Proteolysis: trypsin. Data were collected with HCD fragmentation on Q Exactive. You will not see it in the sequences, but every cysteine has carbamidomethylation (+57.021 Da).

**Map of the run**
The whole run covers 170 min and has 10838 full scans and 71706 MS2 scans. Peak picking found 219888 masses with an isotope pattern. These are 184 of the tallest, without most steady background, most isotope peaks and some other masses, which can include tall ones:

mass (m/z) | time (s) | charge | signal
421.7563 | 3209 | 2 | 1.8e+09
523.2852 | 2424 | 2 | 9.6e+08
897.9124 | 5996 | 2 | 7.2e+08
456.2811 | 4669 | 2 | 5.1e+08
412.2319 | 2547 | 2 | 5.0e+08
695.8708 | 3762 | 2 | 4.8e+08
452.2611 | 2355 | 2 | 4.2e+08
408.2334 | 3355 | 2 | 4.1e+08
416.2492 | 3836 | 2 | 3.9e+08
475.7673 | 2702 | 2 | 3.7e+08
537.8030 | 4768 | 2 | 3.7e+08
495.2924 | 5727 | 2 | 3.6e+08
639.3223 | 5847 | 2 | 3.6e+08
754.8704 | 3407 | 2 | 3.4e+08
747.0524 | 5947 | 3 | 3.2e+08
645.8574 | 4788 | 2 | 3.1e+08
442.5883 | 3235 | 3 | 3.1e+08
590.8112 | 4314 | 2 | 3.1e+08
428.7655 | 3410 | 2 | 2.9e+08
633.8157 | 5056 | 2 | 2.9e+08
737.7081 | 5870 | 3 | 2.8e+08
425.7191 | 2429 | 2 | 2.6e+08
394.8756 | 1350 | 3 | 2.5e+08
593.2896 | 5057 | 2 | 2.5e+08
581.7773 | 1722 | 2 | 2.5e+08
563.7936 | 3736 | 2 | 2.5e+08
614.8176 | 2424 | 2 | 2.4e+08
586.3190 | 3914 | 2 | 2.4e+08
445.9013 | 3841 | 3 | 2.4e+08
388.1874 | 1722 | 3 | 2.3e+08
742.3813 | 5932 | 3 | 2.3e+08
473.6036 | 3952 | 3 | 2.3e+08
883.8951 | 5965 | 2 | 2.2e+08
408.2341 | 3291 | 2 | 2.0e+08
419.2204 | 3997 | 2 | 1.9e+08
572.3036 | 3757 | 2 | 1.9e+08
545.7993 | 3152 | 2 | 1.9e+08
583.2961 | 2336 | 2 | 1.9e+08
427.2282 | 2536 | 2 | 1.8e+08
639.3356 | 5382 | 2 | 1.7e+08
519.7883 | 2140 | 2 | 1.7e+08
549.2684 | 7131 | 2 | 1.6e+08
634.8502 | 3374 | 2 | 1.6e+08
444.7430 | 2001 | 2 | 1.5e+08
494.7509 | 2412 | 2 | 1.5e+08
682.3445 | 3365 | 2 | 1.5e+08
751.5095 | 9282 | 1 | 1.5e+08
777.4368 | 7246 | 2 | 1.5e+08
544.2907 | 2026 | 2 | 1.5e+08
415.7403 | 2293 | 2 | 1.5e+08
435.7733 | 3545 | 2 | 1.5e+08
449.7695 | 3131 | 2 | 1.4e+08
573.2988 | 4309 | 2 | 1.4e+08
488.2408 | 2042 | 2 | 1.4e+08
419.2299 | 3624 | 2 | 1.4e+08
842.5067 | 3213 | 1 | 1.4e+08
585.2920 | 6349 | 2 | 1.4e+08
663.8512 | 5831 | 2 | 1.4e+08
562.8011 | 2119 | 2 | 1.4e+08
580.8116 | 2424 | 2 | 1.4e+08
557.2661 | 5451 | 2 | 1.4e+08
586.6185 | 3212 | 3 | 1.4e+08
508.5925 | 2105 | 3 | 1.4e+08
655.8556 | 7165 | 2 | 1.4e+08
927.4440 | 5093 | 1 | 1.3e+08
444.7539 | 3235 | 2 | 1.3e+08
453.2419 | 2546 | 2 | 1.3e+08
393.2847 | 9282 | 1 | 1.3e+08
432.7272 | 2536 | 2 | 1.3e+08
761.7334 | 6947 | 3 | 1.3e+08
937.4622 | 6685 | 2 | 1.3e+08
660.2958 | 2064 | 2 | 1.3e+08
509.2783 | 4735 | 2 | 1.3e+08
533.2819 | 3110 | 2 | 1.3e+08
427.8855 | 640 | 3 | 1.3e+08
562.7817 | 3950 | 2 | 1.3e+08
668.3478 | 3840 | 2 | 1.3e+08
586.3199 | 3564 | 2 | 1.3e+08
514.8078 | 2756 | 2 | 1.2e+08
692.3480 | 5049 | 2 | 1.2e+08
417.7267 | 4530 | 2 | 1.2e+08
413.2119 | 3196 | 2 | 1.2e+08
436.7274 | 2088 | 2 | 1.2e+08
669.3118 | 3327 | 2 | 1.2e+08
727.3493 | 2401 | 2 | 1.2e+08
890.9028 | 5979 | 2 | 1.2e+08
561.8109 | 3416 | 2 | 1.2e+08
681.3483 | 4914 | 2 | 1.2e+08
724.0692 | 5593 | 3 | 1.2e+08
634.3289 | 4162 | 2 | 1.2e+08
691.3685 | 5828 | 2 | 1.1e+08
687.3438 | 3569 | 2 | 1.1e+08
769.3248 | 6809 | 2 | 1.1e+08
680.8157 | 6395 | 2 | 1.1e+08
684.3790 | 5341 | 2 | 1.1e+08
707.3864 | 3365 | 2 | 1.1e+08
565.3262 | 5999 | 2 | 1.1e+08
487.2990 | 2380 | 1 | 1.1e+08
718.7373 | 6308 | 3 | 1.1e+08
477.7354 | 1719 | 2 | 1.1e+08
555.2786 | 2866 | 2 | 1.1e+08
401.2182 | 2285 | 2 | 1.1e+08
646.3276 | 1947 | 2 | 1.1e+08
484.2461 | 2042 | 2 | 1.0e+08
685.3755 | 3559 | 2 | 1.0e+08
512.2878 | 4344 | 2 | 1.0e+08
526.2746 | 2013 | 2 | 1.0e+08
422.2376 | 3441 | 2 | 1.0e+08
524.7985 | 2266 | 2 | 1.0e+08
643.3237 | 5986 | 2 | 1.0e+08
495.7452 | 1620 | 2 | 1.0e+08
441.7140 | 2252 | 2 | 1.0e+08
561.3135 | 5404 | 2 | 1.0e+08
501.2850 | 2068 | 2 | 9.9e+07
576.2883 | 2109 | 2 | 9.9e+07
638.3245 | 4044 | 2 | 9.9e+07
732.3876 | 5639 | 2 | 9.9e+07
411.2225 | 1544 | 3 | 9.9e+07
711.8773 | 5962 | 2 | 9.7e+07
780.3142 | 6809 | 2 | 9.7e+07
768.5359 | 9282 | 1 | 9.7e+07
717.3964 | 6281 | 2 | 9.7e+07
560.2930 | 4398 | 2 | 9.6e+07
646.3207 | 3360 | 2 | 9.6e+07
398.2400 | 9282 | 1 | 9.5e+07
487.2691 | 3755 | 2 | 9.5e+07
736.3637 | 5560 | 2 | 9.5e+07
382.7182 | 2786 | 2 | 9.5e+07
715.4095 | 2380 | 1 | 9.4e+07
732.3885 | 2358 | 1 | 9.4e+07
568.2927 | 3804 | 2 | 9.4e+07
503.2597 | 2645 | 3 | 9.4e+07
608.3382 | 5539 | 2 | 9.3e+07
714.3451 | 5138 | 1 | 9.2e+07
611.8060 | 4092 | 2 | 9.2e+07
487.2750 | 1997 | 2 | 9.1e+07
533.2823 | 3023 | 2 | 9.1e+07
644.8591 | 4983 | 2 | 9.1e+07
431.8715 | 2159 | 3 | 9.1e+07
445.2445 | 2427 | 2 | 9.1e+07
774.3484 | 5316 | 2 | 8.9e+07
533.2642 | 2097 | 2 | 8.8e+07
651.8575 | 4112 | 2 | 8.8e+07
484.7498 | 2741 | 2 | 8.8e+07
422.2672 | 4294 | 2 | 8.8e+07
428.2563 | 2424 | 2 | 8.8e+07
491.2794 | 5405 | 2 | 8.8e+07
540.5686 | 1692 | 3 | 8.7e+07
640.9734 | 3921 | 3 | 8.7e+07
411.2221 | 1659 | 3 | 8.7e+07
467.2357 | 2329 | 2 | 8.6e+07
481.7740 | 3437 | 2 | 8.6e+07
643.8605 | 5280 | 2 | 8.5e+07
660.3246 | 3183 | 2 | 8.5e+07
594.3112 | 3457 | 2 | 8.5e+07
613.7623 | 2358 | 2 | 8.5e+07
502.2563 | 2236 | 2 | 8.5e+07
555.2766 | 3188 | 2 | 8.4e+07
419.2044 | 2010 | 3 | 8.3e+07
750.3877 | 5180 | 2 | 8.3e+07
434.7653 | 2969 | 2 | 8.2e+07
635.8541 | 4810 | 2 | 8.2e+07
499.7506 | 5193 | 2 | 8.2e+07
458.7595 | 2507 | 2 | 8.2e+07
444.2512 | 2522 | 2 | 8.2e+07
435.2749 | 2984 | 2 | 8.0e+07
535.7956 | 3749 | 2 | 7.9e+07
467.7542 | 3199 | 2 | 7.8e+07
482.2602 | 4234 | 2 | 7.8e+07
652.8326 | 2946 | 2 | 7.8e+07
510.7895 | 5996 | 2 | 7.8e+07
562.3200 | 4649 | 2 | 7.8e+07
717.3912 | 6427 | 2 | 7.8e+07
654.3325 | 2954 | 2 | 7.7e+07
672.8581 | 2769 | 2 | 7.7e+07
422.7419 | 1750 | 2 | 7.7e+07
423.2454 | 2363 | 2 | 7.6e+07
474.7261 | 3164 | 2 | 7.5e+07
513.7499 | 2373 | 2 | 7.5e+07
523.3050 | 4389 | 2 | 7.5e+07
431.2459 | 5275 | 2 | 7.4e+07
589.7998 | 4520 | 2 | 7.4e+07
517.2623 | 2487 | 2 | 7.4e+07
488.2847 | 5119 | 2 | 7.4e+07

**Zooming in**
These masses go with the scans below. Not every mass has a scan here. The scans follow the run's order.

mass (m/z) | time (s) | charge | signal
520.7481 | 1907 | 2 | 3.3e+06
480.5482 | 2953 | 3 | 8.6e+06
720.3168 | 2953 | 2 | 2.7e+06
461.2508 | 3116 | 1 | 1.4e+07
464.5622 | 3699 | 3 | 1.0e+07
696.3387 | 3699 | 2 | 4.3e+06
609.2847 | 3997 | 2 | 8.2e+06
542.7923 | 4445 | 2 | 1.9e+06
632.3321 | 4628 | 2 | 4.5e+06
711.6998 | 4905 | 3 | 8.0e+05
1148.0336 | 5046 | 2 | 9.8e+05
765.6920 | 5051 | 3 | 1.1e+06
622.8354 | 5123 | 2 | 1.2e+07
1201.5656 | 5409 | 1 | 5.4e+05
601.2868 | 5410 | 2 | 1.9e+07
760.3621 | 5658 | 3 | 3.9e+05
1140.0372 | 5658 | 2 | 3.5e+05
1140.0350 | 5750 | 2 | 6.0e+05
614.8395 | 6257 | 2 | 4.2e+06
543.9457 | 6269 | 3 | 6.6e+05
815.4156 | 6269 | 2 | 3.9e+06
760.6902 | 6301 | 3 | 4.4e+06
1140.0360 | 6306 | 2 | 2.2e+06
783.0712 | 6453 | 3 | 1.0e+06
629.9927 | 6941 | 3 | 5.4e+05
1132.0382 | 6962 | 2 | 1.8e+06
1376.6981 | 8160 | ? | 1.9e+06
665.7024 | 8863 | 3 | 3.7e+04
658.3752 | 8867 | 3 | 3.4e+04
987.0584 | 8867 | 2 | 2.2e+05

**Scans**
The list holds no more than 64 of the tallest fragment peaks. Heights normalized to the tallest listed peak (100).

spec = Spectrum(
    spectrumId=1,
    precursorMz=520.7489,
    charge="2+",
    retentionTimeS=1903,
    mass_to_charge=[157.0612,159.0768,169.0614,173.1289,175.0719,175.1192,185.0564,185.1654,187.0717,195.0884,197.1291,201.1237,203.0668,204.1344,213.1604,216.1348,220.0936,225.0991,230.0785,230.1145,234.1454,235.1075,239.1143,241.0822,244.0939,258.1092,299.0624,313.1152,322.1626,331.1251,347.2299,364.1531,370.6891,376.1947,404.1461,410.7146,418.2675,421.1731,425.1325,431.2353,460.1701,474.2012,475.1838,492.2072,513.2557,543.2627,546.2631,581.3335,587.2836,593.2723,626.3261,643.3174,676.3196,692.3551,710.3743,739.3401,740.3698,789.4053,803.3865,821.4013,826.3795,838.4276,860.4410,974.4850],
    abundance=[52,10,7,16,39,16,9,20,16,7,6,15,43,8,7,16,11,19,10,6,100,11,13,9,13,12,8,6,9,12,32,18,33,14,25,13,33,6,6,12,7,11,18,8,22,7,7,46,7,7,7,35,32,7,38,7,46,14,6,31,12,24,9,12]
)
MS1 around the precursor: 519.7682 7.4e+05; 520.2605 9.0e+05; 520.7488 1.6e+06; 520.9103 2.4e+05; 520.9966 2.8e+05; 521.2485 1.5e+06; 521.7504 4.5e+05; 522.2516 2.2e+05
Putative peptide: SDQEYAISK
Probability correct: 0.99
Competing matches: none found
Marked peaks: a2 (175.0719), b2-H2O (185.0564), y4-NH3++ (201.1237), b2 (203.0668), y2-H2O (216.1348), QE-CO internal (230.1145), y2 (234.1454), YA internal (235.1075), DQ internal (244.0939), QE internal (258.1092), b3-H2O (313.1152), b3 (331.1251), y3 (347.2299), EYA internal (364.1531), y7-H2O++ (410.7146), y4 (418.2675), QEY internal (421.1731), b4 (460.1701), QEYA internal (492.2072), y5 (581.3335), y6 (710.3743), y7-NH3 (821.4013), y7 (838.4276)

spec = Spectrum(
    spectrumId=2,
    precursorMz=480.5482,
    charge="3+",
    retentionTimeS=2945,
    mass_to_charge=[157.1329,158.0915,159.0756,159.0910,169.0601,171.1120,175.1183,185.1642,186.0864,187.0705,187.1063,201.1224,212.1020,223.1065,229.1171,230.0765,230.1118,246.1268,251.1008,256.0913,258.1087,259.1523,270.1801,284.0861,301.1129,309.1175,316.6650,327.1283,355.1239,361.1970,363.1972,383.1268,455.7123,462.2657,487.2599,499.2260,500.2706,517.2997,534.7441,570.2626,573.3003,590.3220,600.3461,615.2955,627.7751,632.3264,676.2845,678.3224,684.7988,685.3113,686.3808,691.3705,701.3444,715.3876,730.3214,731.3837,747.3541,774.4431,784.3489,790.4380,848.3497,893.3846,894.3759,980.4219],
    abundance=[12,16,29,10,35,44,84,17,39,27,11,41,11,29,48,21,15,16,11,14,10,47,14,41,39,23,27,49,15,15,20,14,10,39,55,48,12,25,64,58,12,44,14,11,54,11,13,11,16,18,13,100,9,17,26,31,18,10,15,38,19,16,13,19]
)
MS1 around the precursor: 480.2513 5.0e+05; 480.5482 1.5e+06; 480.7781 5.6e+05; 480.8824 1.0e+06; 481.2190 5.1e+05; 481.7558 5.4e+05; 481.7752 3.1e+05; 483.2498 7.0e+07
Putative peptide: ANDAASYDDWRR
Probability correct: 0.99
Competing matches: none found
Marked peaks: a2 (158.0915), AS internal (159.0756), imm. W (159.0910), b2-NH3 (169.0601), y1 (175.1183), b2 (186.0864), DA internal (187.0705), AAS-H2O internal (212.1020), SY-CO internal (223.1065), ND internal (230.0765), AAS internal (230.1118), SY internal (251.1008), DAA internal (258.1087), y3++ (259.1523), b3-NH3 (284.0861), b3 (301.1129), y4++ (316.6650), b4-NH3 (355.1239), y6++ (455.7123), y7++ (499.2260), y3-NH3 (500.2706), y3 (517.2997), y8++ (534.7441), y9++ (570.2626), y4-NH3 (615.2955), y10++ (627.7751), y4 (632.3264), y11-NH3++ (676.2845), y11++ (684.7988), y5-NH3 (730.3214), y5 (747.3541), y6-NH3 (893.3846), y7-NH3 (980.4219)

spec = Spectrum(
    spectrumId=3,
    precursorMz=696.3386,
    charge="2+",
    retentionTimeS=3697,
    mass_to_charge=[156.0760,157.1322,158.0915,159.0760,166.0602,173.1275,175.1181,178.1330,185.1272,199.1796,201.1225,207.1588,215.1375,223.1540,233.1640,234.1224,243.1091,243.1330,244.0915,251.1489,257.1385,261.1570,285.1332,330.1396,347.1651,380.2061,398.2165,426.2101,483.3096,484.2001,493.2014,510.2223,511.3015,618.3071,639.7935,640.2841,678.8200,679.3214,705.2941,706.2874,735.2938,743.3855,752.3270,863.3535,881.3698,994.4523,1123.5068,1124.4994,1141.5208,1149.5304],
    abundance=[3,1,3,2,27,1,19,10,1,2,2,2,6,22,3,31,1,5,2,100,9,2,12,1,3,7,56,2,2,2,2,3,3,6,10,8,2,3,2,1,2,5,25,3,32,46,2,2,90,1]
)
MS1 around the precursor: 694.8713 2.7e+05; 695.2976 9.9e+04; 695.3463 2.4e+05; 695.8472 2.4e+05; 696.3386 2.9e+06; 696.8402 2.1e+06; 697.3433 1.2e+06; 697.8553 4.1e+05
Putative peptide: LHFIEGGQYGDR
Probability correct: 0.99
Competing matches: none found
Marked peaks: y1-NH3 (158.0915), y1 (175.1181), IE-CO internal (215.1375), a2 (223.1540), FI-CO internal (233.1640), GGQ internal (243.1091), IE internal (243.1330), EGG internal (244.0915), b2 (251.1489), HF-CO internal (257.1385), FI internal (261.1570), HF internal (285.1332), y3-NH3 (330.1396), y3 (347.1651), b3-H2O (380.2061), b3 (398.2165), y4-NH3 (493.2014), y4 (510.2223), b4 (511.3015), y11++ (639.7935), y7 (752.3270), y8-H2O (863.3535), y8 (881.3698), y9 (994.4523), y10-H2O (1123.5068), y10-NH3 (1124.4994), y10 (1141.5208)

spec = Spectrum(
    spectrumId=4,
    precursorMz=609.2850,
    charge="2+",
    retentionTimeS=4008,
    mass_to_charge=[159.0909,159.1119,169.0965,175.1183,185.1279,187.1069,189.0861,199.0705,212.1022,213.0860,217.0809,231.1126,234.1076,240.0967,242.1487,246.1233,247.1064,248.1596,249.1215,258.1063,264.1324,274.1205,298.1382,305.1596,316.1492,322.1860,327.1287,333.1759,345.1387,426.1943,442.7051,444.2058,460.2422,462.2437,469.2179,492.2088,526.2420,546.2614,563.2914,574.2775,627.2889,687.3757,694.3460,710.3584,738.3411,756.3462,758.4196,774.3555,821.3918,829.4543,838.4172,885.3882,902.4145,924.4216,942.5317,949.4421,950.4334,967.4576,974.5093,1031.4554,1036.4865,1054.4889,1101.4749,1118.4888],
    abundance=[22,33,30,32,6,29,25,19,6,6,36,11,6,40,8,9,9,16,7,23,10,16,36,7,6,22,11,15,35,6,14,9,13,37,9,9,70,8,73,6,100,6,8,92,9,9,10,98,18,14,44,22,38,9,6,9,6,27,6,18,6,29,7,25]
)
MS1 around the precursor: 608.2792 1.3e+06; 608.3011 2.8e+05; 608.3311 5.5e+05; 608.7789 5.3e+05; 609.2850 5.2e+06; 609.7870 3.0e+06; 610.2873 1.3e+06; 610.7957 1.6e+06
Putative peptide: VSEQFTGM[Oxidation]FR
Probability correct: 0.99
Competing matches: none found
Marked peaks: a2 (159.1119), b2-H2O (169.0965), y1 (175.1183), b2 (187.1069), SE-CO internal (189.0861), SE-H2O internal (199.0705), SE internal (217.0809), FT-H2O internal (231.1126), EQ-H2O internal (240.0967), FT internal (249.1215), EQ internal (258.1063), b3-H2O (298.1382), y2-NH3 (305.1596), b3 (316.1492), y2 (322.1860), SEQ-H2O internal (327.1287), SEQ internal (345.1387), b4-H2O (426.1943), y7-H2O++ (442.7051), b4 (444.2058), y4-CH4SO (462.2437), y3 (469.2179), SEQF internal (492.2088), y4 (526.2420), y5-CH4SO (563.2914), y5 (627.2889), y6-CH4SO (710.3584), y6-H2O (756.3462), y6 (774.3555), y7-CH4SO (838.4172), y7-NH3 (885.3882), y7 (902.4145), y8-CH4SO (967.4576), y8 (1031.4554), y9-CH4SO (1054.4889), y9 (1118.4888)

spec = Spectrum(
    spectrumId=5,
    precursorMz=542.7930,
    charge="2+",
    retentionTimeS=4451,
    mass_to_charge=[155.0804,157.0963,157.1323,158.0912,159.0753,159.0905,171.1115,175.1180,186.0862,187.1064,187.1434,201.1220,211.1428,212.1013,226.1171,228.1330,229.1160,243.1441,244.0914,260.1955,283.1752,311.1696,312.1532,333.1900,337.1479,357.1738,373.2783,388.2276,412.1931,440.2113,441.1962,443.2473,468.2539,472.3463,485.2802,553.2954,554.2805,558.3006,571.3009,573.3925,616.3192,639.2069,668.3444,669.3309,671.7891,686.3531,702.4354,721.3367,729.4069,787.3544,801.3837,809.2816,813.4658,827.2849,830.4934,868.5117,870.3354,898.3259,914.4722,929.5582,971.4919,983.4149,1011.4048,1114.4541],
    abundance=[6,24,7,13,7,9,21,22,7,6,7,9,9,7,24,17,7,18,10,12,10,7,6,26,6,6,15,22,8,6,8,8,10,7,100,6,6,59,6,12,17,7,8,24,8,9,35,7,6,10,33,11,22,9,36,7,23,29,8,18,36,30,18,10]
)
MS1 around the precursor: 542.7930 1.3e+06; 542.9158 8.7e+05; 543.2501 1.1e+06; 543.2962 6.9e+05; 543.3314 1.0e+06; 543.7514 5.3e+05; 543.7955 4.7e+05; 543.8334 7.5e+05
Putative peptide: LGIDQPQWK
Probability correct: 0.99
Competing matches: none found
Marked peaks: imm. W (159.0905), b2 (171.1115), y2 (333.1900), IDQ internal (357.1738), PQW internal (412.1931), y4 (558.3006), y5-NH3 (669.3309), y5 (686.3531), y6 (801.3837), y7 (914.4722), y8 (971.4919)

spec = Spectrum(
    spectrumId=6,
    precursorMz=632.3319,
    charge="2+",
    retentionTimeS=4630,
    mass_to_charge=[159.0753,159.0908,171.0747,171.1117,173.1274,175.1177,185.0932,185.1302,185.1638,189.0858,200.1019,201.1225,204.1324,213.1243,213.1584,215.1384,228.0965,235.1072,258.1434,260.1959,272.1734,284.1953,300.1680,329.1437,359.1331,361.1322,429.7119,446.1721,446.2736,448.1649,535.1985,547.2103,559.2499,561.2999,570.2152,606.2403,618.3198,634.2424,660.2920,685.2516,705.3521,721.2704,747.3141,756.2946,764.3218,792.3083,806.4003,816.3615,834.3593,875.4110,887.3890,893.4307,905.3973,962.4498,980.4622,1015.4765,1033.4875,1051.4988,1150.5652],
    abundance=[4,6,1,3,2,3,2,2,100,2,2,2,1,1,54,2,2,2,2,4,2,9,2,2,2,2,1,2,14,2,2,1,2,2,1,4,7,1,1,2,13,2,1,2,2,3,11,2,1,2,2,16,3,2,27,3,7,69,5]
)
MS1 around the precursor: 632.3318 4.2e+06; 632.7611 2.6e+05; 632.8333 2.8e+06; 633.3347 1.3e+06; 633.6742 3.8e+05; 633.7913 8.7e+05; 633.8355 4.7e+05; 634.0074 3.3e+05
Putative peptide: LVASSTSGDWLK
Probability correct: 0.99
Competing matches: none found
Marked peaks: AS internal (159.0753), imm. W (159.0908), ST-H2O internal (171.0747), VA internal (171.1117), a2 (185.1638), ST internal (189.0858), b2 (213.1584), VAS internal (258.1434), y2 (260.1959), WL-CO internal (272.1734), b3 (284.1953), WL internal (300.1680), GDW internal (359.1331), TSGD internal (361.1322), y3 (446.2736), y4 (561.2999), y5 (618.3198), y6 (705.3521), y7 (806.4003), y8 (893.4307), y9-H2O (962.4498), y9 (980.4622), y10-H2O (1033.4875), y10 (1051.4988), y11 (1150.5652)

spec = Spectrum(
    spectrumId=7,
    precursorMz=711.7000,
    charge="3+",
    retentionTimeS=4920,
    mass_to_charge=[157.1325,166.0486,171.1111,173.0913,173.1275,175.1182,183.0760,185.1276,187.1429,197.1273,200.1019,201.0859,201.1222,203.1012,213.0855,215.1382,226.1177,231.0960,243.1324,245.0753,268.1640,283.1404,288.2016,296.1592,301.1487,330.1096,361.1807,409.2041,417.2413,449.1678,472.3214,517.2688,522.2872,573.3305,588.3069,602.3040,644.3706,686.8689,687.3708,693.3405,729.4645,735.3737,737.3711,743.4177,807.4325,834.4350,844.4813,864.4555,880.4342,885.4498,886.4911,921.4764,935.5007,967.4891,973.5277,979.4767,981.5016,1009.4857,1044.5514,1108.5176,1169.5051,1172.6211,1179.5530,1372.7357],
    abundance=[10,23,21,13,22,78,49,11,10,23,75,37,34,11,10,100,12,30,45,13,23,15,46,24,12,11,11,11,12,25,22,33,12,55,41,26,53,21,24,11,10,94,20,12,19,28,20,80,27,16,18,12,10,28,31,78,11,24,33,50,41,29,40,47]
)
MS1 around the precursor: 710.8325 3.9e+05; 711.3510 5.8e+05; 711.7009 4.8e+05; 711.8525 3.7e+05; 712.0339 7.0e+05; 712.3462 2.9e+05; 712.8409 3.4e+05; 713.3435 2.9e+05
Putative peptide: AQTEM[Oxidation]AISLQAEDKEALLR
Probability correct: 0.99
Competing matches: none found
Marked peaks: y1 (175.1182), b2-NH3 (183.0760), b2 (200.1019), b3-H2O (283.1404), y2 (288.2016), b3 (301.1487), TEM[Oxidation]A internal (449.1678), y4 (472.3214), y12++ (686.8689), y12++ isotope (687.3708), y6 (729.4645), y13++ (743.4177), y7 (844.4813), y17-CH4SO++ (935.5007), y17++ (967.4891), y8 (973.5277), y10 (1172.6211), y12 (1372.7357)

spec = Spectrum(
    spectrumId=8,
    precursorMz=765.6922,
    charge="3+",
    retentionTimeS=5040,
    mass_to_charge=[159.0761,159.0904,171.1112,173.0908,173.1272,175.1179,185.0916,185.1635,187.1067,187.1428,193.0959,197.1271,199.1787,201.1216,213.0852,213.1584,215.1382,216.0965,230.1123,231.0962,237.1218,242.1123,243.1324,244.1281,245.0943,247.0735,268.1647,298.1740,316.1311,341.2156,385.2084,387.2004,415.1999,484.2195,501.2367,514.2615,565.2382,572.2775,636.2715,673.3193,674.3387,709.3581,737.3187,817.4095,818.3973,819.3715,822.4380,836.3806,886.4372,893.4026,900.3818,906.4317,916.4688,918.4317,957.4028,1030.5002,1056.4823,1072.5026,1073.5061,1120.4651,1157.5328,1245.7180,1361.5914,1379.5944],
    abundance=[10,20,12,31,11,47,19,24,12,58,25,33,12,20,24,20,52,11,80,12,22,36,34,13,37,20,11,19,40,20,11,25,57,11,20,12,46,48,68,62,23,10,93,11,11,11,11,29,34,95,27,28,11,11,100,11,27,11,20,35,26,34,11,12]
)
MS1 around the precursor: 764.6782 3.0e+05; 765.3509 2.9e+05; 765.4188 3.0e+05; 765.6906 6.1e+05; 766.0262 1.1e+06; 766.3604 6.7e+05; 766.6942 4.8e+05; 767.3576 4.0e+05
Putative peptide: LTTSPM[Oxidation]AVVTGTYGYTANM[Oxidation]ER
Probability correct: 0.99
Competing matches: none found
Marked peaks: y1 (175.1179), a2 (187.1428), b2-H2O (197.1271), b2 (215.1382), b3-H2O (298.1740), PM[Oxidation]A internal (316.1311), b4-H2O (385.2084), PM[Oxidation]AV internal (415.1999), y4-CH4SO (501.2367), y4 (565.2382), y5-CH4SO (572.2775), y5 (636.2715), y6-CH4SO (673.3193), y6 (737.3187), b8 (817.4095), y7-CH4SO (836.3806), y8-CH4SO (893.4026), y7 (900.3818), b9 (916.4688), y8 (957.4028), y9 (1120.4651), y12 (1379.5944)

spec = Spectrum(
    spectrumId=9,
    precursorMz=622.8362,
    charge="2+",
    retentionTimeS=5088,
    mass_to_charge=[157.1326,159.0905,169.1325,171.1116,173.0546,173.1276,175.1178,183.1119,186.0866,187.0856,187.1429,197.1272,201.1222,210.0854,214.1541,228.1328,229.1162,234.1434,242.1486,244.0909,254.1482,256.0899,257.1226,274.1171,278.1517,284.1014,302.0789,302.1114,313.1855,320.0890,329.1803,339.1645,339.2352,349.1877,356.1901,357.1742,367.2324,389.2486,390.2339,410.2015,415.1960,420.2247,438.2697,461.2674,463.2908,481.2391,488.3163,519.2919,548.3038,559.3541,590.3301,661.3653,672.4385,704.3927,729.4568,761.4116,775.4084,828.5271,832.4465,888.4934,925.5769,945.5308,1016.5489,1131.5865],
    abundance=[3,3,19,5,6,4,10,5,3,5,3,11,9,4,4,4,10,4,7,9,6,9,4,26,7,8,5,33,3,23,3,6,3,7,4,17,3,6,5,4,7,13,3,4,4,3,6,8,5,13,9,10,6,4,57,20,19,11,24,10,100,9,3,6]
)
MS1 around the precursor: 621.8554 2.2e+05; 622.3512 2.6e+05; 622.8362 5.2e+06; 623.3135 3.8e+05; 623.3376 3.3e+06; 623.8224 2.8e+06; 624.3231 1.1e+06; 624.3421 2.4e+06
Putative peptide: DGM[Oxidation]PVGLAVTLR
Probability correct: 0.99
Competing matches: none found
Marked peaks: b2 (173.0546), y1 (175.1178), GLA internal (242.1486), PVG internal (254.1482), b3-CH4SO (256.0899), b3-H2O (302.0789), b3 (320.0890), PVGL internal (367.2324), y3 (389.2486), PVGLA internal (438.2697), y9++ (463.2908), y4 (488.3163), y5 (559.3541), y6 (672.4385), y7 (729.4568), y8 (828.5271), y9 (925.5769)

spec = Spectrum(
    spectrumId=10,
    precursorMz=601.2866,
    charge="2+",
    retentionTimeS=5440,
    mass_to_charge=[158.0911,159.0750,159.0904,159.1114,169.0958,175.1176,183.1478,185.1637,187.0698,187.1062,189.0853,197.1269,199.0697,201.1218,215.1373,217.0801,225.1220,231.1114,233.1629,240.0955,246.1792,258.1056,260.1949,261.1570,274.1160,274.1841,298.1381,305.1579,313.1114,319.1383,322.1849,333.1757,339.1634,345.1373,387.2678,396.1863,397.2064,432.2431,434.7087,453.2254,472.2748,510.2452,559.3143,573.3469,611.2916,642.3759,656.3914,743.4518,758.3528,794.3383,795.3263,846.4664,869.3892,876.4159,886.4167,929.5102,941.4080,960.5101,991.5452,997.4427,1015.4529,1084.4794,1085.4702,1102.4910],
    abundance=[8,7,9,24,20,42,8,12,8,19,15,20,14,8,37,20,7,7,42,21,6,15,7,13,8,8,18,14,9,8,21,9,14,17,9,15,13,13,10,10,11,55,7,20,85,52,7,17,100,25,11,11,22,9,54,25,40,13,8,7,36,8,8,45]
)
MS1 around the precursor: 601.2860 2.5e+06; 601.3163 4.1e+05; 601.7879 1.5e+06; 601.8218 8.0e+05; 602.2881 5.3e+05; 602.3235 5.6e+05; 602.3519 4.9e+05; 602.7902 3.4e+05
Compared with scan 4, the neutral mass is about 16.00 Da lighter. The peaks in common include that scan's b2, y1 and y2. Moved by the same mass: scan 4's y3 to 453.2254, y4 to 510.2452, y5 to 611.2916, y6 to 758.3528, y7 to 886.4167.
Putative peptide: VSEQFTGMFR
Probability correct: 0.99
Competing matches: none found
Marked peaks: y1-NH3 (158.0911), TG internal (159.0750), a2 (159.1114), b2-H2O (169.0958), y1 (175.1176), b2 (187.1062), SE-CO internal (189.0853), SE-H2O internal (199.0697), SE internal (217.0801), EQ-H2O internal (240.0955), EQ internal (258.1056), b3-H2O (298.1381), y2-NH3 (305.1579), y2 (322.1849), SEQ internal (345.1373), y7-H2O++ (434.7087), y3 (453.2254), y4 (510.2452), y5 (611.2916), y6 (758.3528), y7-NH3 (869.3892), y7 (886.4167), y8-H2O (997.4427), y8 (1015.4529), y9-H2O (1084.4794), y9-NH3 (1085.4702), y9 (1102.4910)

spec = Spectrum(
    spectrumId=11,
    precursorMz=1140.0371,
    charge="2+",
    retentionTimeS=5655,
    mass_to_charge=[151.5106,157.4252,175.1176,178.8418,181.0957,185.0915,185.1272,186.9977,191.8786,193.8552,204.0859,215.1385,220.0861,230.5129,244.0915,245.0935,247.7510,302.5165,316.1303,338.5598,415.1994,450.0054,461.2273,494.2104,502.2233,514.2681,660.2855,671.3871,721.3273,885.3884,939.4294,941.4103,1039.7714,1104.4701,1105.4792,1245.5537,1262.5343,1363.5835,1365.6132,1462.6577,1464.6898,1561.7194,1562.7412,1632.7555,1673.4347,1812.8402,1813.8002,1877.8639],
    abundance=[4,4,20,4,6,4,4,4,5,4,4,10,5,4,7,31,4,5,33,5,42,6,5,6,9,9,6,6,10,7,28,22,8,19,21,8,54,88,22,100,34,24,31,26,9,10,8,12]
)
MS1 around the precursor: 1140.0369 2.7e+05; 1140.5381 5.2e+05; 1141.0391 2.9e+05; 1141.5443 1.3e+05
Compared with scan 8, the neutral mass is about 16.00 Da lighter. The peaks in common include scan 8's b2 and y1. Shifted by that mass: that scan's y6 to 721.3273, y8 to 941.4103, y9 to 1104.4701, y12 to 1363.5835.
Putative peptide: LTTSPM[Oxidation]AVVTGTYGYTANMER
Probability correct: 0.99
Competing matches: none found
Marked peaks: y1 (175.1176), SP internal (185.0915), b2 (215.1385), PM[Oxidation] internal (245.0935), PM[Oxidation]A internal (316.1303), PM[Oxidation]AV internal (415.1994), PM[Oxidation]AVV internal (514.2681), y6 (721.3273), y8 (941.4103), y9 (1104.4701), y9 isotope (1105.4792), y11 (1262.5343), y12 (1363.5835), y13 (1462.6577), y14 (1561.7194), y15 (1632.7555), y17-CH4SO (1812.8402)

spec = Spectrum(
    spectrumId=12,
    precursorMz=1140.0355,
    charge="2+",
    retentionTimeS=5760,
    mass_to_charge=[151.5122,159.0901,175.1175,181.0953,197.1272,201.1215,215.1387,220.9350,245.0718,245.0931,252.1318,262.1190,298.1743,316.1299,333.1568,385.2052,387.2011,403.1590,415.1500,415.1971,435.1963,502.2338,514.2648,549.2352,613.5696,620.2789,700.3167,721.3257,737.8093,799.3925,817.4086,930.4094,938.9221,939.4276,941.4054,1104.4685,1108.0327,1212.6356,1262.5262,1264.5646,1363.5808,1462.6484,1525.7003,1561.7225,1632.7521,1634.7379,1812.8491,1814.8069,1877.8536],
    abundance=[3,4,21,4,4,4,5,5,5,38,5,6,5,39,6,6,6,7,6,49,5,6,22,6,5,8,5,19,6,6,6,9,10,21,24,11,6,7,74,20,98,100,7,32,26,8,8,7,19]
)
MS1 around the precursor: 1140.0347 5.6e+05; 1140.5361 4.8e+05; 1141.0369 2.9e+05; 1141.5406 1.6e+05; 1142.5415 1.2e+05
The same precursor as scan 11, but 2 min later. Shared peaks include scan 11's y6, y8, y9, y11, y12, y13, y14 and y15.
Putative peptide: LTTSPM[Oxidation]AVVTGTYGYTANMER
Probability correct: 0.99
Competing matches: none found
Marked peaks: y1 (175.1175), b2-H2O (197.1272), VT internal (201.1215), b2 (215.1387), PM[Oxidation] internal (245.0931), b3-H2O (298.1743), PM[Oxidation]A internal (316.1299), b4-H2O (385.2052), SPM[Oxidation]A internal (403.1590), PM[Oxidation]AV internal (415.1971), y3 (435.1963), PM[Oxidation]AVV internal (514.2648), y4 (549.2352), y5 (620.2789), b7-H2O (700.3167), y6 (721.3257), b8-H2O (799.3925), b8 (817.4086), y17-NH3++ (930.4094), y17++ (938.9221), y17++ isotope (939.4276), y8 (941.4054), y9 (1104.4685), parent-CH4SO++ (1108.0327), y11 (1262.5262), y12 (1363.5808), y13 (1462.6484), y14 (1561.7225), y15 (1632.7521), y17-CH4SO (1812.8491)

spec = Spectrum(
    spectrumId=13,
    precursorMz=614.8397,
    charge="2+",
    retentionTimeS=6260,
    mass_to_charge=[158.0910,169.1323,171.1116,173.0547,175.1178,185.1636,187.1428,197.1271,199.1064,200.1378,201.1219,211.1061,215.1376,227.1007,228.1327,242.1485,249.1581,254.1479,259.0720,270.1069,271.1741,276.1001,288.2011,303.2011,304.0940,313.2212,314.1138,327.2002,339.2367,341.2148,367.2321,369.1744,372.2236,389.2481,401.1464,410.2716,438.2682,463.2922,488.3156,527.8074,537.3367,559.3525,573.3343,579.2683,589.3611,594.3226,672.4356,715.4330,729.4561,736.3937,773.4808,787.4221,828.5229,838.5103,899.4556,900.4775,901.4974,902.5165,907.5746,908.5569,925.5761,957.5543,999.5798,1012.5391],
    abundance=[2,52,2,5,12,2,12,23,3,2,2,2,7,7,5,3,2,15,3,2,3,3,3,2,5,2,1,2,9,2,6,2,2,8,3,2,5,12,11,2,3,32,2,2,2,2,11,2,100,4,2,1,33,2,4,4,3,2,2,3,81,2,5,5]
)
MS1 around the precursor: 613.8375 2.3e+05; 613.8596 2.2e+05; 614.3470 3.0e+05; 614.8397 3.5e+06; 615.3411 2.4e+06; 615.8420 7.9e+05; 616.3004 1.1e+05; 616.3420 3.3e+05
Compared with scan 9, the neutral mass is about 15.99 Da lighter. The peaks in common include that scan's y3, y4, y5, y6, y7, y8, y9 and y9++. Shifted by that mass: that scan's b3 to 304.0940.
Putative peptide: DGMPVGLAVTLR
Probability correct: 0.99
Competing matches: none found
Marked peaks: y1-NH3 (158.0910), PV-CO internal (169.1323), GL internal (171.1116), b2 (173.0547), y1 (175.1178), TL-CO internal (187.1428), PV internal (197.1271), VT internal (201.1219), TL internal (215.1376), GLA internal (242.1485), PVG internal (254.1479), y2-NH3 (271.1741), a3 (276.1001), y2 (288.2011), b3 (304.0940), VGLA internal (341.2148), PVGL internal (367.2321), y3-NH3 (372.2236), y3 (389.2481), b4 (401.1464), PVGLA internal (438.2682), y9++ (463.2922), y4 (488.3156), PVGLAV internal (537.3367), y5 (559.3525), y6 (672.4356), y7 (729.4561), y8 (828.5229), y9-H2O (907.5746), y9-NH3 (908.5569), y9 (925.5761)

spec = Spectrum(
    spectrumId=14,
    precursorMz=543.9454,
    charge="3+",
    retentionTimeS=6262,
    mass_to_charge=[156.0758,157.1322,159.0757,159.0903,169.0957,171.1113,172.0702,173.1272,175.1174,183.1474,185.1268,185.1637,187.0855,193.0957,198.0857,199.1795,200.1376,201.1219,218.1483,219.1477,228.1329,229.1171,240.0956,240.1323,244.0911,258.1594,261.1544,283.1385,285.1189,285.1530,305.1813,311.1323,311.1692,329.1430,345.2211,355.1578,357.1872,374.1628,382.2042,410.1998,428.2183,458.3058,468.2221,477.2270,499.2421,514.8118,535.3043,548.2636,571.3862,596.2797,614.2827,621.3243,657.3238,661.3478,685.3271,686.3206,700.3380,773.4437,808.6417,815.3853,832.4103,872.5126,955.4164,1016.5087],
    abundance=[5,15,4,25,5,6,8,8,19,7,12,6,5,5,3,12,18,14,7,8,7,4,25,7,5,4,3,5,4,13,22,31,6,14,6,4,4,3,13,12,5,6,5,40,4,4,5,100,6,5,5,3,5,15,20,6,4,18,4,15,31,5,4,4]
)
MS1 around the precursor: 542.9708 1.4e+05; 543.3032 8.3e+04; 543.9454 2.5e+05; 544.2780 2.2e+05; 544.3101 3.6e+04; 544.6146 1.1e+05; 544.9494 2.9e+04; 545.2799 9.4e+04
Putative peptide: EQAVWALGNIAGDSAK
Probability correct: 0.99
Competing matches: none found
Marked peaks: AL-CO internal (157.1322), SA internal (159.0757), imm. W (159.0903), AV internal (171.1113), GN internal (172.0702), AL internal (185.1268), y2-H2O (200.1376), y2-NH3 (201.1219), y2 (218.1483), NI internal (228.1329), b2-H2O (240.0956), AGD internal (244.0911), LGN internal (285.1530), y3 (305.1813), b3-H2O (311.1323), b3 (329.1430), AVW internal (357.1872), b4-H2O (410.1998), y5 (477.2270), y6 (548.2636), b5-H2O (596.2797), b5 (614.2827), y7 (661.3478), b6 (685.3271), y9-NH3 (815.3853), y9 (832.4103)

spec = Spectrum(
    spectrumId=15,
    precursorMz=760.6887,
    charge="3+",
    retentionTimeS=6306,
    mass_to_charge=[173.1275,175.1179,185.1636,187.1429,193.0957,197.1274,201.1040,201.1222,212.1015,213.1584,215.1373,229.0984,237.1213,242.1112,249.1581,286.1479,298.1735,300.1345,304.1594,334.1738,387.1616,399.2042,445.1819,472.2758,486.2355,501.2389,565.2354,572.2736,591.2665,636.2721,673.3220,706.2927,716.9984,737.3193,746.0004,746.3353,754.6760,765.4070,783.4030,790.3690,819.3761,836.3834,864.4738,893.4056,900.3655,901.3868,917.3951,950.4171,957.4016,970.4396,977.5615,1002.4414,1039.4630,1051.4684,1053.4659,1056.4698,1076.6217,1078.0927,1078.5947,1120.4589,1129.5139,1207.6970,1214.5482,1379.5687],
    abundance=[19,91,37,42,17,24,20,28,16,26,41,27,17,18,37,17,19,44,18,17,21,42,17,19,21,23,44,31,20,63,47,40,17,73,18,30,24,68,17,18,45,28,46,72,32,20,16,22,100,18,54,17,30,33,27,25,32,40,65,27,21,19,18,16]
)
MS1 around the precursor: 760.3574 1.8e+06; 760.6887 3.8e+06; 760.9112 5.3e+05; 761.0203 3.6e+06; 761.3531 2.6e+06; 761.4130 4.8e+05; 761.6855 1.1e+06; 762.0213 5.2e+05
Putative peptide: none found

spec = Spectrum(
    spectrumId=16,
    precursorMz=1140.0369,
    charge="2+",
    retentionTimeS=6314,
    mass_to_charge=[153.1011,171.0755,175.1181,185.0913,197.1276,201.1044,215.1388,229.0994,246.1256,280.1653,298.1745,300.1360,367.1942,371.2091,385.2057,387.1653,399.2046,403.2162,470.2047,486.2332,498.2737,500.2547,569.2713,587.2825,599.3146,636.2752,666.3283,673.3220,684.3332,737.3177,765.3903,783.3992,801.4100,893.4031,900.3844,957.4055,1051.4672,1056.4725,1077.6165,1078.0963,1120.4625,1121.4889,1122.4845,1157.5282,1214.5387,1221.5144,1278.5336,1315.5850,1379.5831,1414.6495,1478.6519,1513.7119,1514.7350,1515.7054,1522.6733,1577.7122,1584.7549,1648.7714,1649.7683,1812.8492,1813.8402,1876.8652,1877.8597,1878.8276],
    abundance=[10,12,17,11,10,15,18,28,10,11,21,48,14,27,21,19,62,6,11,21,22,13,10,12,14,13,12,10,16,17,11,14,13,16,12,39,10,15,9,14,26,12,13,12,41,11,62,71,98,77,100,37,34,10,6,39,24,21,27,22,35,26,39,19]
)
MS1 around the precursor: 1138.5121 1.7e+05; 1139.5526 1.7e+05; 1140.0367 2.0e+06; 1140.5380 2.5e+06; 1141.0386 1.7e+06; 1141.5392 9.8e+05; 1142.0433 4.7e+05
Against scan 8, the neutral mass is about 16.00 Da lighter. The peaks in common include scan 8's b2, y1, y5, y6, y7, y8, y9 and y12. Moved by the same mass: scan 8's b8 to 801.4100.
Putative peptide: LTTSPMAVVTGTYGYTANM[Oxidation]ER
Probability correct: 0.99
Competing matches: none found
Marked peaks: y1 (175.1181), b2-H2O (197.1276), b2 (215.1388), b3-H2O (298.1745), PMA internal (300.1360), b4-H2O (385.2057), SPMA internal (387.1653), PMAV internal (399.2046), b4 (403.2162), PMAVV internal (498.2737), y5 (636.2752), y6-CH4SO (673.3220), b7-H2O (684.3332), y6 (737.3177), b8-H2O (783.3992), b8 (801.4100), y8-CH4SO (893.4031), y7 (900.3844), y8 (957.4055), y9-CH4SO (1056.4725), y9 (1120.4625), y11-CH4SO (1214.5387), y10 (1221.5144), y11 (1278.5336), y12-CH4SO (1315.5850), y12 (1379.5831), y13-CH4SO (1414.6495), y13 (1478.6519), y14-CH4SO (1513.7119), y14 (1577.7122), y15-CH4SO (1584.7549), y15 (1648.7714), y15 isotope (1649.7683), y17-CH4SO (1812.8492), y17-CH4SO isotope (1813.8402), y17 (1876.8652), y17 isotope (1877.8597)

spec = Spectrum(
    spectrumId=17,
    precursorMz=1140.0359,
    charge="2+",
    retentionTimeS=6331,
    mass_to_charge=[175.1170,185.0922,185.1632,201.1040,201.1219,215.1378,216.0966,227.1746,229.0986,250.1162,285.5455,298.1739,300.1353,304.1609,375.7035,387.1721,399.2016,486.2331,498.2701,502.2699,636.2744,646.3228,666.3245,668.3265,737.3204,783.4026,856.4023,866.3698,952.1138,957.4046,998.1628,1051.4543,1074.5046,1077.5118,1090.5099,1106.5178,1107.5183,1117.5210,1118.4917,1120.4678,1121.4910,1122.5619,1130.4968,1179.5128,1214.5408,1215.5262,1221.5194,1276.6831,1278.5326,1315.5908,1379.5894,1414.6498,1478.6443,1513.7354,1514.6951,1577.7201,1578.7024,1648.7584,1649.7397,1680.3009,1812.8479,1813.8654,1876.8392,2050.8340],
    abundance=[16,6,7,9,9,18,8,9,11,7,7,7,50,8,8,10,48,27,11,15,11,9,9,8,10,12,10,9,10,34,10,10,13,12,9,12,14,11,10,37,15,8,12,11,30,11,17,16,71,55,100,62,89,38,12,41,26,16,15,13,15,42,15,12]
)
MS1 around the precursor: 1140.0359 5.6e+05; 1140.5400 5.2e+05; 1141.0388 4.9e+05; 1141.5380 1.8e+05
The same precursor as scan 16 and at about the same time. The peaks in common include scan 16's y9, y10, y11, y12, y13, y14, y15 and y17.
Putative peptide: LTTSPMAVVTGTYGYTANM[Oxidation]ER
Probability correct: 0.99
Competing matches: none found
Marked peaks: y1 (175.1170), b2 (215.1378), b3-H2O (298.1739), PMA internal (300.1353), y2 (304.1609), PMAV internal (399.2016), PMAVV internal (498.2701), y5 (636.2744), y6 (737.3204), b8-H2O (783.4026), y8 (957.4046), y9 (1120.4678), y11-CH4SO (1214.5408), y10 (1221.5194), y11 (1278.5326), y12-CH4SO (1315.5908), y12 (1379.5894), y13-CH4SO (1414.6498), y13 (1478.6443), y14 (1577.7201), y15 (1648.7584), y17-CH4SO (1812.8479), y17 (1876.8392)

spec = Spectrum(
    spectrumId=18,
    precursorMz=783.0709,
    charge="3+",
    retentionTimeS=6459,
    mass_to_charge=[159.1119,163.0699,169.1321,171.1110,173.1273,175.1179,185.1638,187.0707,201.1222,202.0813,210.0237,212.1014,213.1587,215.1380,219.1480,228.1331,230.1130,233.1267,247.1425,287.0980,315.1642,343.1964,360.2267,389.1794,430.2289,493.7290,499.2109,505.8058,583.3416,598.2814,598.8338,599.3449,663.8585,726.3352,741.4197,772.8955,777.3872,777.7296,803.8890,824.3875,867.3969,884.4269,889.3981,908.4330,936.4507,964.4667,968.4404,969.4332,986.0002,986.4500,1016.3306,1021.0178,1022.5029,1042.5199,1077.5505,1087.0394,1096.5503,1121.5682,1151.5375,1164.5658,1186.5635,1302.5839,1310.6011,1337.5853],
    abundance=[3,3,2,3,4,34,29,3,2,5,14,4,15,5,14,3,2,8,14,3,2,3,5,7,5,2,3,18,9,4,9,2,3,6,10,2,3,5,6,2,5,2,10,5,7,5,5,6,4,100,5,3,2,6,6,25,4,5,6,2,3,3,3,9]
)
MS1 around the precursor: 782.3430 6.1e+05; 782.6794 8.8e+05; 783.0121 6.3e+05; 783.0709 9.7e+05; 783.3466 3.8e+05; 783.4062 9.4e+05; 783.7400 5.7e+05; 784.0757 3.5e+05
Putative peptide: FVLVGSGNPEEGELRPQLLDR plus a sodium ion in place of a proton (+21.982 Da), site not determined
Probability correct: 0.40
Competing matches: none found
Marked peaks: y1 (175.1179), GSG internal (202.0813), a2 (219.1480), b2 (247.1425), b3 (360.2267), y8++ (505.8058), y10++ (598.8338), y6 (741.4197), parent-NH3+++ (777.3872), b15++ (803.8890), y17-NH3++ (936.4507), b18-NH3++ (964.4667), b19-NH3++ (1021.0178), y19-NH3++ (1042.5199), b20++ (1087.0394), b11 (1151.5375), b13 (1337.5853)

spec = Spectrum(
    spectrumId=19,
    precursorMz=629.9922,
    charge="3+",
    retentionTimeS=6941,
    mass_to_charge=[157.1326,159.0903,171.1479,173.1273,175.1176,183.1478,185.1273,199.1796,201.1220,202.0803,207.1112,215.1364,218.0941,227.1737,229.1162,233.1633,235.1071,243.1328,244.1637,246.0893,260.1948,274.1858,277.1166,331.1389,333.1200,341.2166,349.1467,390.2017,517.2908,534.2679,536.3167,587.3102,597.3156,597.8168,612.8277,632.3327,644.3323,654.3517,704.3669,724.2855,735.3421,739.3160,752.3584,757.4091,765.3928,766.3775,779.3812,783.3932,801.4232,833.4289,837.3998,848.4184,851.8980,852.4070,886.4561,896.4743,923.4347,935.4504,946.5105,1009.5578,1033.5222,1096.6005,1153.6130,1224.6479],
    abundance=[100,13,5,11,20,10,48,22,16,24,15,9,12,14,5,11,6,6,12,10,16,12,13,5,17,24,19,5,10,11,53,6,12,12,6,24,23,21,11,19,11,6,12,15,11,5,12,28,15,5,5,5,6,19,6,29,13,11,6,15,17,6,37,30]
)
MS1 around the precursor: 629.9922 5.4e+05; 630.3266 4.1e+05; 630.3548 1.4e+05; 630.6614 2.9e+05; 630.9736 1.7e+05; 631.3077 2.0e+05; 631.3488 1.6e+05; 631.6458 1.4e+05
Putative peptide: ALFSNMAGSLIEHEQIK
Probability correct: 0.99
Competing matches: none found
Marked peaks: a2 (157.1326), b2 (185.1273), y2 (260.1948), FSN-H2O internal (331.1389), SNM internal (333.1200), FSN internal (349.1467), y4 (517.2908), y11++ (612.8277), y5 (654.3517), b7 (735.3421), y6 (783.3932), y7 (896.4743), y8 (1009.5578), y9 (1096.6005), y10 (1153.6130), y11 (1224.6479)

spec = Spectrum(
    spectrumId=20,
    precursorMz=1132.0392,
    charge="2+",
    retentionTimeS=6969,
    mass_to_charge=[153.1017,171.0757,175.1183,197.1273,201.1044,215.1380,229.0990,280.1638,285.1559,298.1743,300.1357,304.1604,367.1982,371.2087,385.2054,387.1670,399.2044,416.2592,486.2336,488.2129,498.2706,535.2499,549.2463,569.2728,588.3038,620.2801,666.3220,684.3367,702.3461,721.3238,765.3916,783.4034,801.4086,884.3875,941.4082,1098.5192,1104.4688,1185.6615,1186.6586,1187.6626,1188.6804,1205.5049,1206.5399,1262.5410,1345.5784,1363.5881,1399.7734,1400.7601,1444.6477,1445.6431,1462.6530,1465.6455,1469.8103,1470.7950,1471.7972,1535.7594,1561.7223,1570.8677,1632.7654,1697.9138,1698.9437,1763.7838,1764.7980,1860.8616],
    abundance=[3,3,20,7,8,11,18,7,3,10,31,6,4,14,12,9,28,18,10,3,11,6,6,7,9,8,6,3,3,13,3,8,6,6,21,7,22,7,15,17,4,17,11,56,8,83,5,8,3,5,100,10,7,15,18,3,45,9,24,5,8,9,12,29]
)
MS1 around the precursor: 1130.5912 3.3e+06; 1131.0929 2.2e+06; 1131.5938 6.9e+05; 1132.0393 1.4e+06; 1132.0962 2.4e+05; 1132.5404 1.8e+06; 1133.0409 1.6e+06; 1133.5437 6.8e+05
Compared with scan 12, the neutral mass is about 15.99 Da lighter. Shared peaks include scan 12's y6, y8, y9, y11, y12, y13, y14 and y15. Moved by the same mass: scan 12's b8 to 801.4086.
Putative peptide: LTTSPMAVVTGTYGYTANMER
Probability correct: 0.99
Competing matches: none found
Marked peaks: y1 (175.1183), b2-H2O (197.1273), PM-CO internal (201.1044), b2 (215.1380), PM internal (229.0990), b3-H2O (298.1743), PMA internal (300.1357), y2 (304.1604), b4-H2O (385.2054), SPMA internal (387.1670), PMAV internal (399.2044), PMAVV internal (498.2706), y4 (549.2463), y5 (620.2801), b7-H2O (684.3367), b7 (702.3461), y6 (721.3238), b8-H2O (783.4034), b8 (801.4086), y7 (884.3875), y8 (941.4082), y9 (1104.4688), y11 (1262.5410), y12-H2O (1345.5784), y12 (1363.5881), y13-H2O (1444.6477), y13-NH3 (1445.6431), y13 (1462.6530), y14 (1561.7223), y15 (1632.7654), y16 (1763.7838), y16 isotope (1764.7980), y17 (1860.8616)

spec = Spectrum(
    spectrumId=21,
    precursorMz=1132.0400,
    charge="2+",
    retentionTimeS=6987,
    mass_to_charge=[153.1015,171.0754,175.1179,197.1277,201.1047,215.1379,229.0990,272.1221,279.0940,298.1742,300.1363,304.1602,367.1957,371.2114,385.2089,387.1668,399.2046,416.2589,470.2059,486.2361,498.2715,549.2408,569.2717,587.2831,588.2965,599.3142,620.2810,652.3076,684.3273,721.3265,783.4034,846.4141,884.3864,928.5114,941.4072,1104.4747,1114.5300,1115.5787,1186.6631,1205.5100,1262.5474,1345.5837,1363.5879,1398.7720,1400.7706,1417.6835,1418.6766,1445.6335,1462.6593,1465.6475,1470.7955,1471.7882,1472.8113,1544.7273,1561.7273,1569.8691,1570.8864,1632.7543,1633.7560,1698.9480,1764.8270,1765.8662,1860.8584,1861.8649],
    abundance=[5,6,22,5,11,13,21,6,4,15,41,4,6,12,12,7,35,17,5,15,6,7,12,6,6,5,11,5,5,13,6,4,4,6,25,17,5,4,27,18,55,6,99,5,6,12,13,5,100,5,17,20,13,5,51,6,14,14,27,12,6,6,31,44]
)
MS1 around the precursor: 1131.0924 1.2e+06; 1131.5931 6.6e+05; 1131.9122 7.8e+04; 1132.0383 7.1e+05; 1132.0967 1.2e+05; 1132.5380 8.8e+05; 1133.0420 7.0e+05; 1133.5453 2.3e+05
Same precursor as scan 20 and at about the same time. Shared peaks include scan 20's y8, y9, y11, y12, y13, y14, y15 and y17.
Putative peptide: LTTSPMAVVTGTYGYTANMER
Probability correct: 0.99
Competing matches: none found
Marked peaks: y1 (175.1179), b2-H2O (197.1277), PM-CO internal (201.1047), b2 (215.1379), PM internal (229.0990), b3-H2O (298.1742), PMA internal (300.1363), y2 (304.1602), b4-H2O (385.2089), SPMA internal (387.1668), PMAV internal (399.2046), PMAVV internal (498.2715), y4 (549.2408), y5 (620.2810), b7-H2O (684.3273), y6 (721.3265), b8-H2O (783.4034), y7 (884.3864), y8 (941.4072), y9 (1104.4747), y10 (1205.5100), y11 (1262.5474), y12-H2O (1345.5837), y12 (1363.5879), y13-NH3 (1445.6335), y13 (1462.6593), y14 (1561.7273), y15 (1632.7543), y17 (1860.8584), y17 isotope (1861.8649)

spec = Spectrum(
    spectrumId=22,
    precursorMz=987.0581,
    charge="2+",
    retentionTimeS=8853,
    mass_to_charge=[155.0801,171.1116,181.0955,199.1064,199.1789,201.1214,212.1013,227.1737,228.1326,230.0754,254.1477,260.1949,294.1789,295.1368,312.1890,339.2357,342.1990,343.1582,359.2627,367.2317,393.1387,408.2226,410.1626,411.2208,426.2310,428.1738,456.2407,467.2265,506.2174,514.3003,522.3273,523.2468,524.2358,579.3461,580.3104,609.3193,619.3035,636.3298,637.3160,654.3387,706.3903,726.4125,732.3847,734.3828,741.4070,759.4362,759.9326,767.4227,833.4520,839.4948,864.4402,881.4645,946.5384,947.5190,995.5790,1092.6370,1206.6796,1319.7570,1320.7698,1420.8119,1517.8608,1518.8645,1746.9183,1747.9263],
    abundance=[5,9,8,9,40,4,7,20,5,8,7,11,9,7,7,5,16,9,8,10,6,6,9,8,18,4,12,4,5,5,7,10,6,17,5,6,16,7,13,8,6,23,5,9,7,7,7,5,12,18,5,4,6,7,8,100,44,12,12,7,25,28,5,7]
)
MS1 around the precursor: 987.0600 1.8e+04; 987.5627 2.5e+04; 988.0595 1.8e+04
Putative peptide: IIDNPTLNPGVIFGYVLK
Probability correct: 0.99
Competing matches: none found
Marked peaks: PG internal (155.0801), PT-CO internal (171.1116), PT-H2O internal (181.0955), PT internal (199.1064), a2 (199.1789), NP internal (212.1013), b2 (227.1737), LN internal (228.1326), DN internal (230.0754), PGV internal (254.1477), y2 (260.1949), PTL-H2O internal (294.1789), PTL internal (312.1890), b3 (342.1990), IDN internal (343.1582), y3 (359.2627), PGVI internal (367.2317), NPTL internal (426.2310), DNPT internal (428.1738), b4 (456.2407), FGYV internal (467.2265), PGVIF internal (514.3003), y4 (522.3273), y5 (579.3461), b6-H2O (636.3298), b6-NH3 (637.3160), b6 (654.3387), y6 (726.4125), y14++ (759.4362), y14++ isotope (759.9326), b7 (767.4227), y7 (839.4948), b8-NH3 (864.4402), b8 (881.4645), y9 (995.5790), y10 (1092.6370), y11 (1206.6796), y12 (1319.7570), y12 isotope (1320.7698), y13 (1420.8119), y14 (1517.8608), y14 isotope (1518.8645), y16 (1746.9183), y16 isotope (1747.9263)

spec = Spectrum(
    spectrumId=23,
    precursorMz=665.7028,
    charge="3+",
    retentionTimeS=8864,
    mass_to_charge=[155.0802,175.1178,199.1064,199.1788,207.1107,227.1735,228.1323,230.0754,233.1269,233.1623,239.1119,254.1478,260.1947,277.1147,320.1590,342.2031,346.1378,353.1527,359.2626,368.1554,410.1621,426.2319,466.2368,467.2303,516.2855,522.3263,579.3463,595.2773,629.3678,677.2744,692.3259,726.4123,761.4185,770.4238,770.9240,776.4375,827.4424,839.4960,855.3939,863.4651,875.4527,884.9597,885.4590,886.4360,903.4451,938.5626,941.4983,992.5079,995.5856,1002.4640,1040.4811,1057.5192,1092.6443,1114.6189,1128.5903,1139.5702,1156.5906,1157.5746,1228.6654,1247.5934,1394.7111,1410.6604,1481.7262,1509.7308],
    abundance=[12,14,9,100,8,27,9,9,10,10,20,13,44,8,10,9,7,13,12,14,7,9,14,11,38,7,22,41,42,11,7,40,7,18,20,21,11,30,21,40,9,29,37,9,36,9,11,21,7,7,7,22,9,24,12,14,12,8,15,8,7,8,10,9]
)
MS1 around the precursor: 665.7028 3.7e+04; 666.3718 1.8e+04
Putative peptide: none found

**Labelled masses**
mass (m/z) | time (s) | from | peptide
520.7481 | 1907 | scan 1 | SDQEYAISK
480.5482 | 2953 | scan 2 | ANDAASYDDWRR
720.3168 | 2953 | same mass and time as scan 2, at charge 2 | ANDAASYDDWRR
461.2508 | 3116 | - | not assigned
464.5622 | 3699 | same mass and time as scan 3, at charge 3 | LHFIEGGQYGDR
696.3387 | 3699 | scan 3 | LHFIEGGQYGDR
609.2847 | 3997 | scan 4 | VSEQFTGM[Oxidation]FR
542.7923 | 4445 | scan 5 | LGIDQPQWK
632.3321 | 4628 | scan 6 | LVASSTSGDWLK
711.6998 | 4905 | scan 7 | AQTEM[Oxidation]AISLQAEDKEALLR
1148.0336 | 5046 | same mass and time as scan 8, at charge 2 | LTTSPM[Oxidation]AVVTGTYGYTANM[Oxidation]ER
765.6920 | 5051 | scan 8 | LTTSPM[Oxidation]AVVTGTYGYTANM[Oxidation]ER
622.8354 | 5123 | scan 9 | DGM[Oxidation]PVGLAVTLR
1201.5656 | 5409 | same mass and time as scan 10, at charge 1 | VSEQFTGMFR
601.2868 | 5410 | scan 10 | VSEQFTGMFR
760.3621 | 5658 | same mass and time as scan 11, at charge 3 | LTTSPM[Oxidation]AVVTGTYGYTANMER
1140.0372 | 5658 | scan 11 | LTTSPM[Oxidation]AVVTGTYGYTANMER
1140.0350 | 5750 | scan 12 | LTTSPM[Oxidation]AVVTGTYGYTANMER
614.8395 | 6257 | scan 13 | DGMPVGLAVTLR
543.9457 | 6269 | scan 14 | EQAVWALGNIAGDSAK
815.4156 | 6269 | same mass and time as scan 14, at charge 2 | EQAVWALGNIAGDSAK
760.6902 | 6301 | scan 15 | not assigned
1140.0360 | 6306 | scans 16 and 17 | LTTSPMAVVTGTYGYTANM[Oxidation]ER
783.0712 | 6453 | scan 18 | FVLVGSGNPEEGELRPQLLDR, carrying a sodium ion in place of a proton (+21.982 Da) at an undetermined site (only a guess)
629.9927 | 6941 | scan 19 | ALFSNMAGSLIEHEQIK
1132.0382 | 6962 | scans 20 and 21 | LTTSPMAVVTGTYGYTANMER
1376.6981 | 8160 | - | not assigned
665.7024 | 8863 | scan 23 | not assigned
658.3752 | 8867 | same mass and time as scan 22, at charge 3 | IIDNPTLNPGVIFGYVLK
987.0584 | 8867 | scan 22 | IIDNPTLNPGVIFGYVLK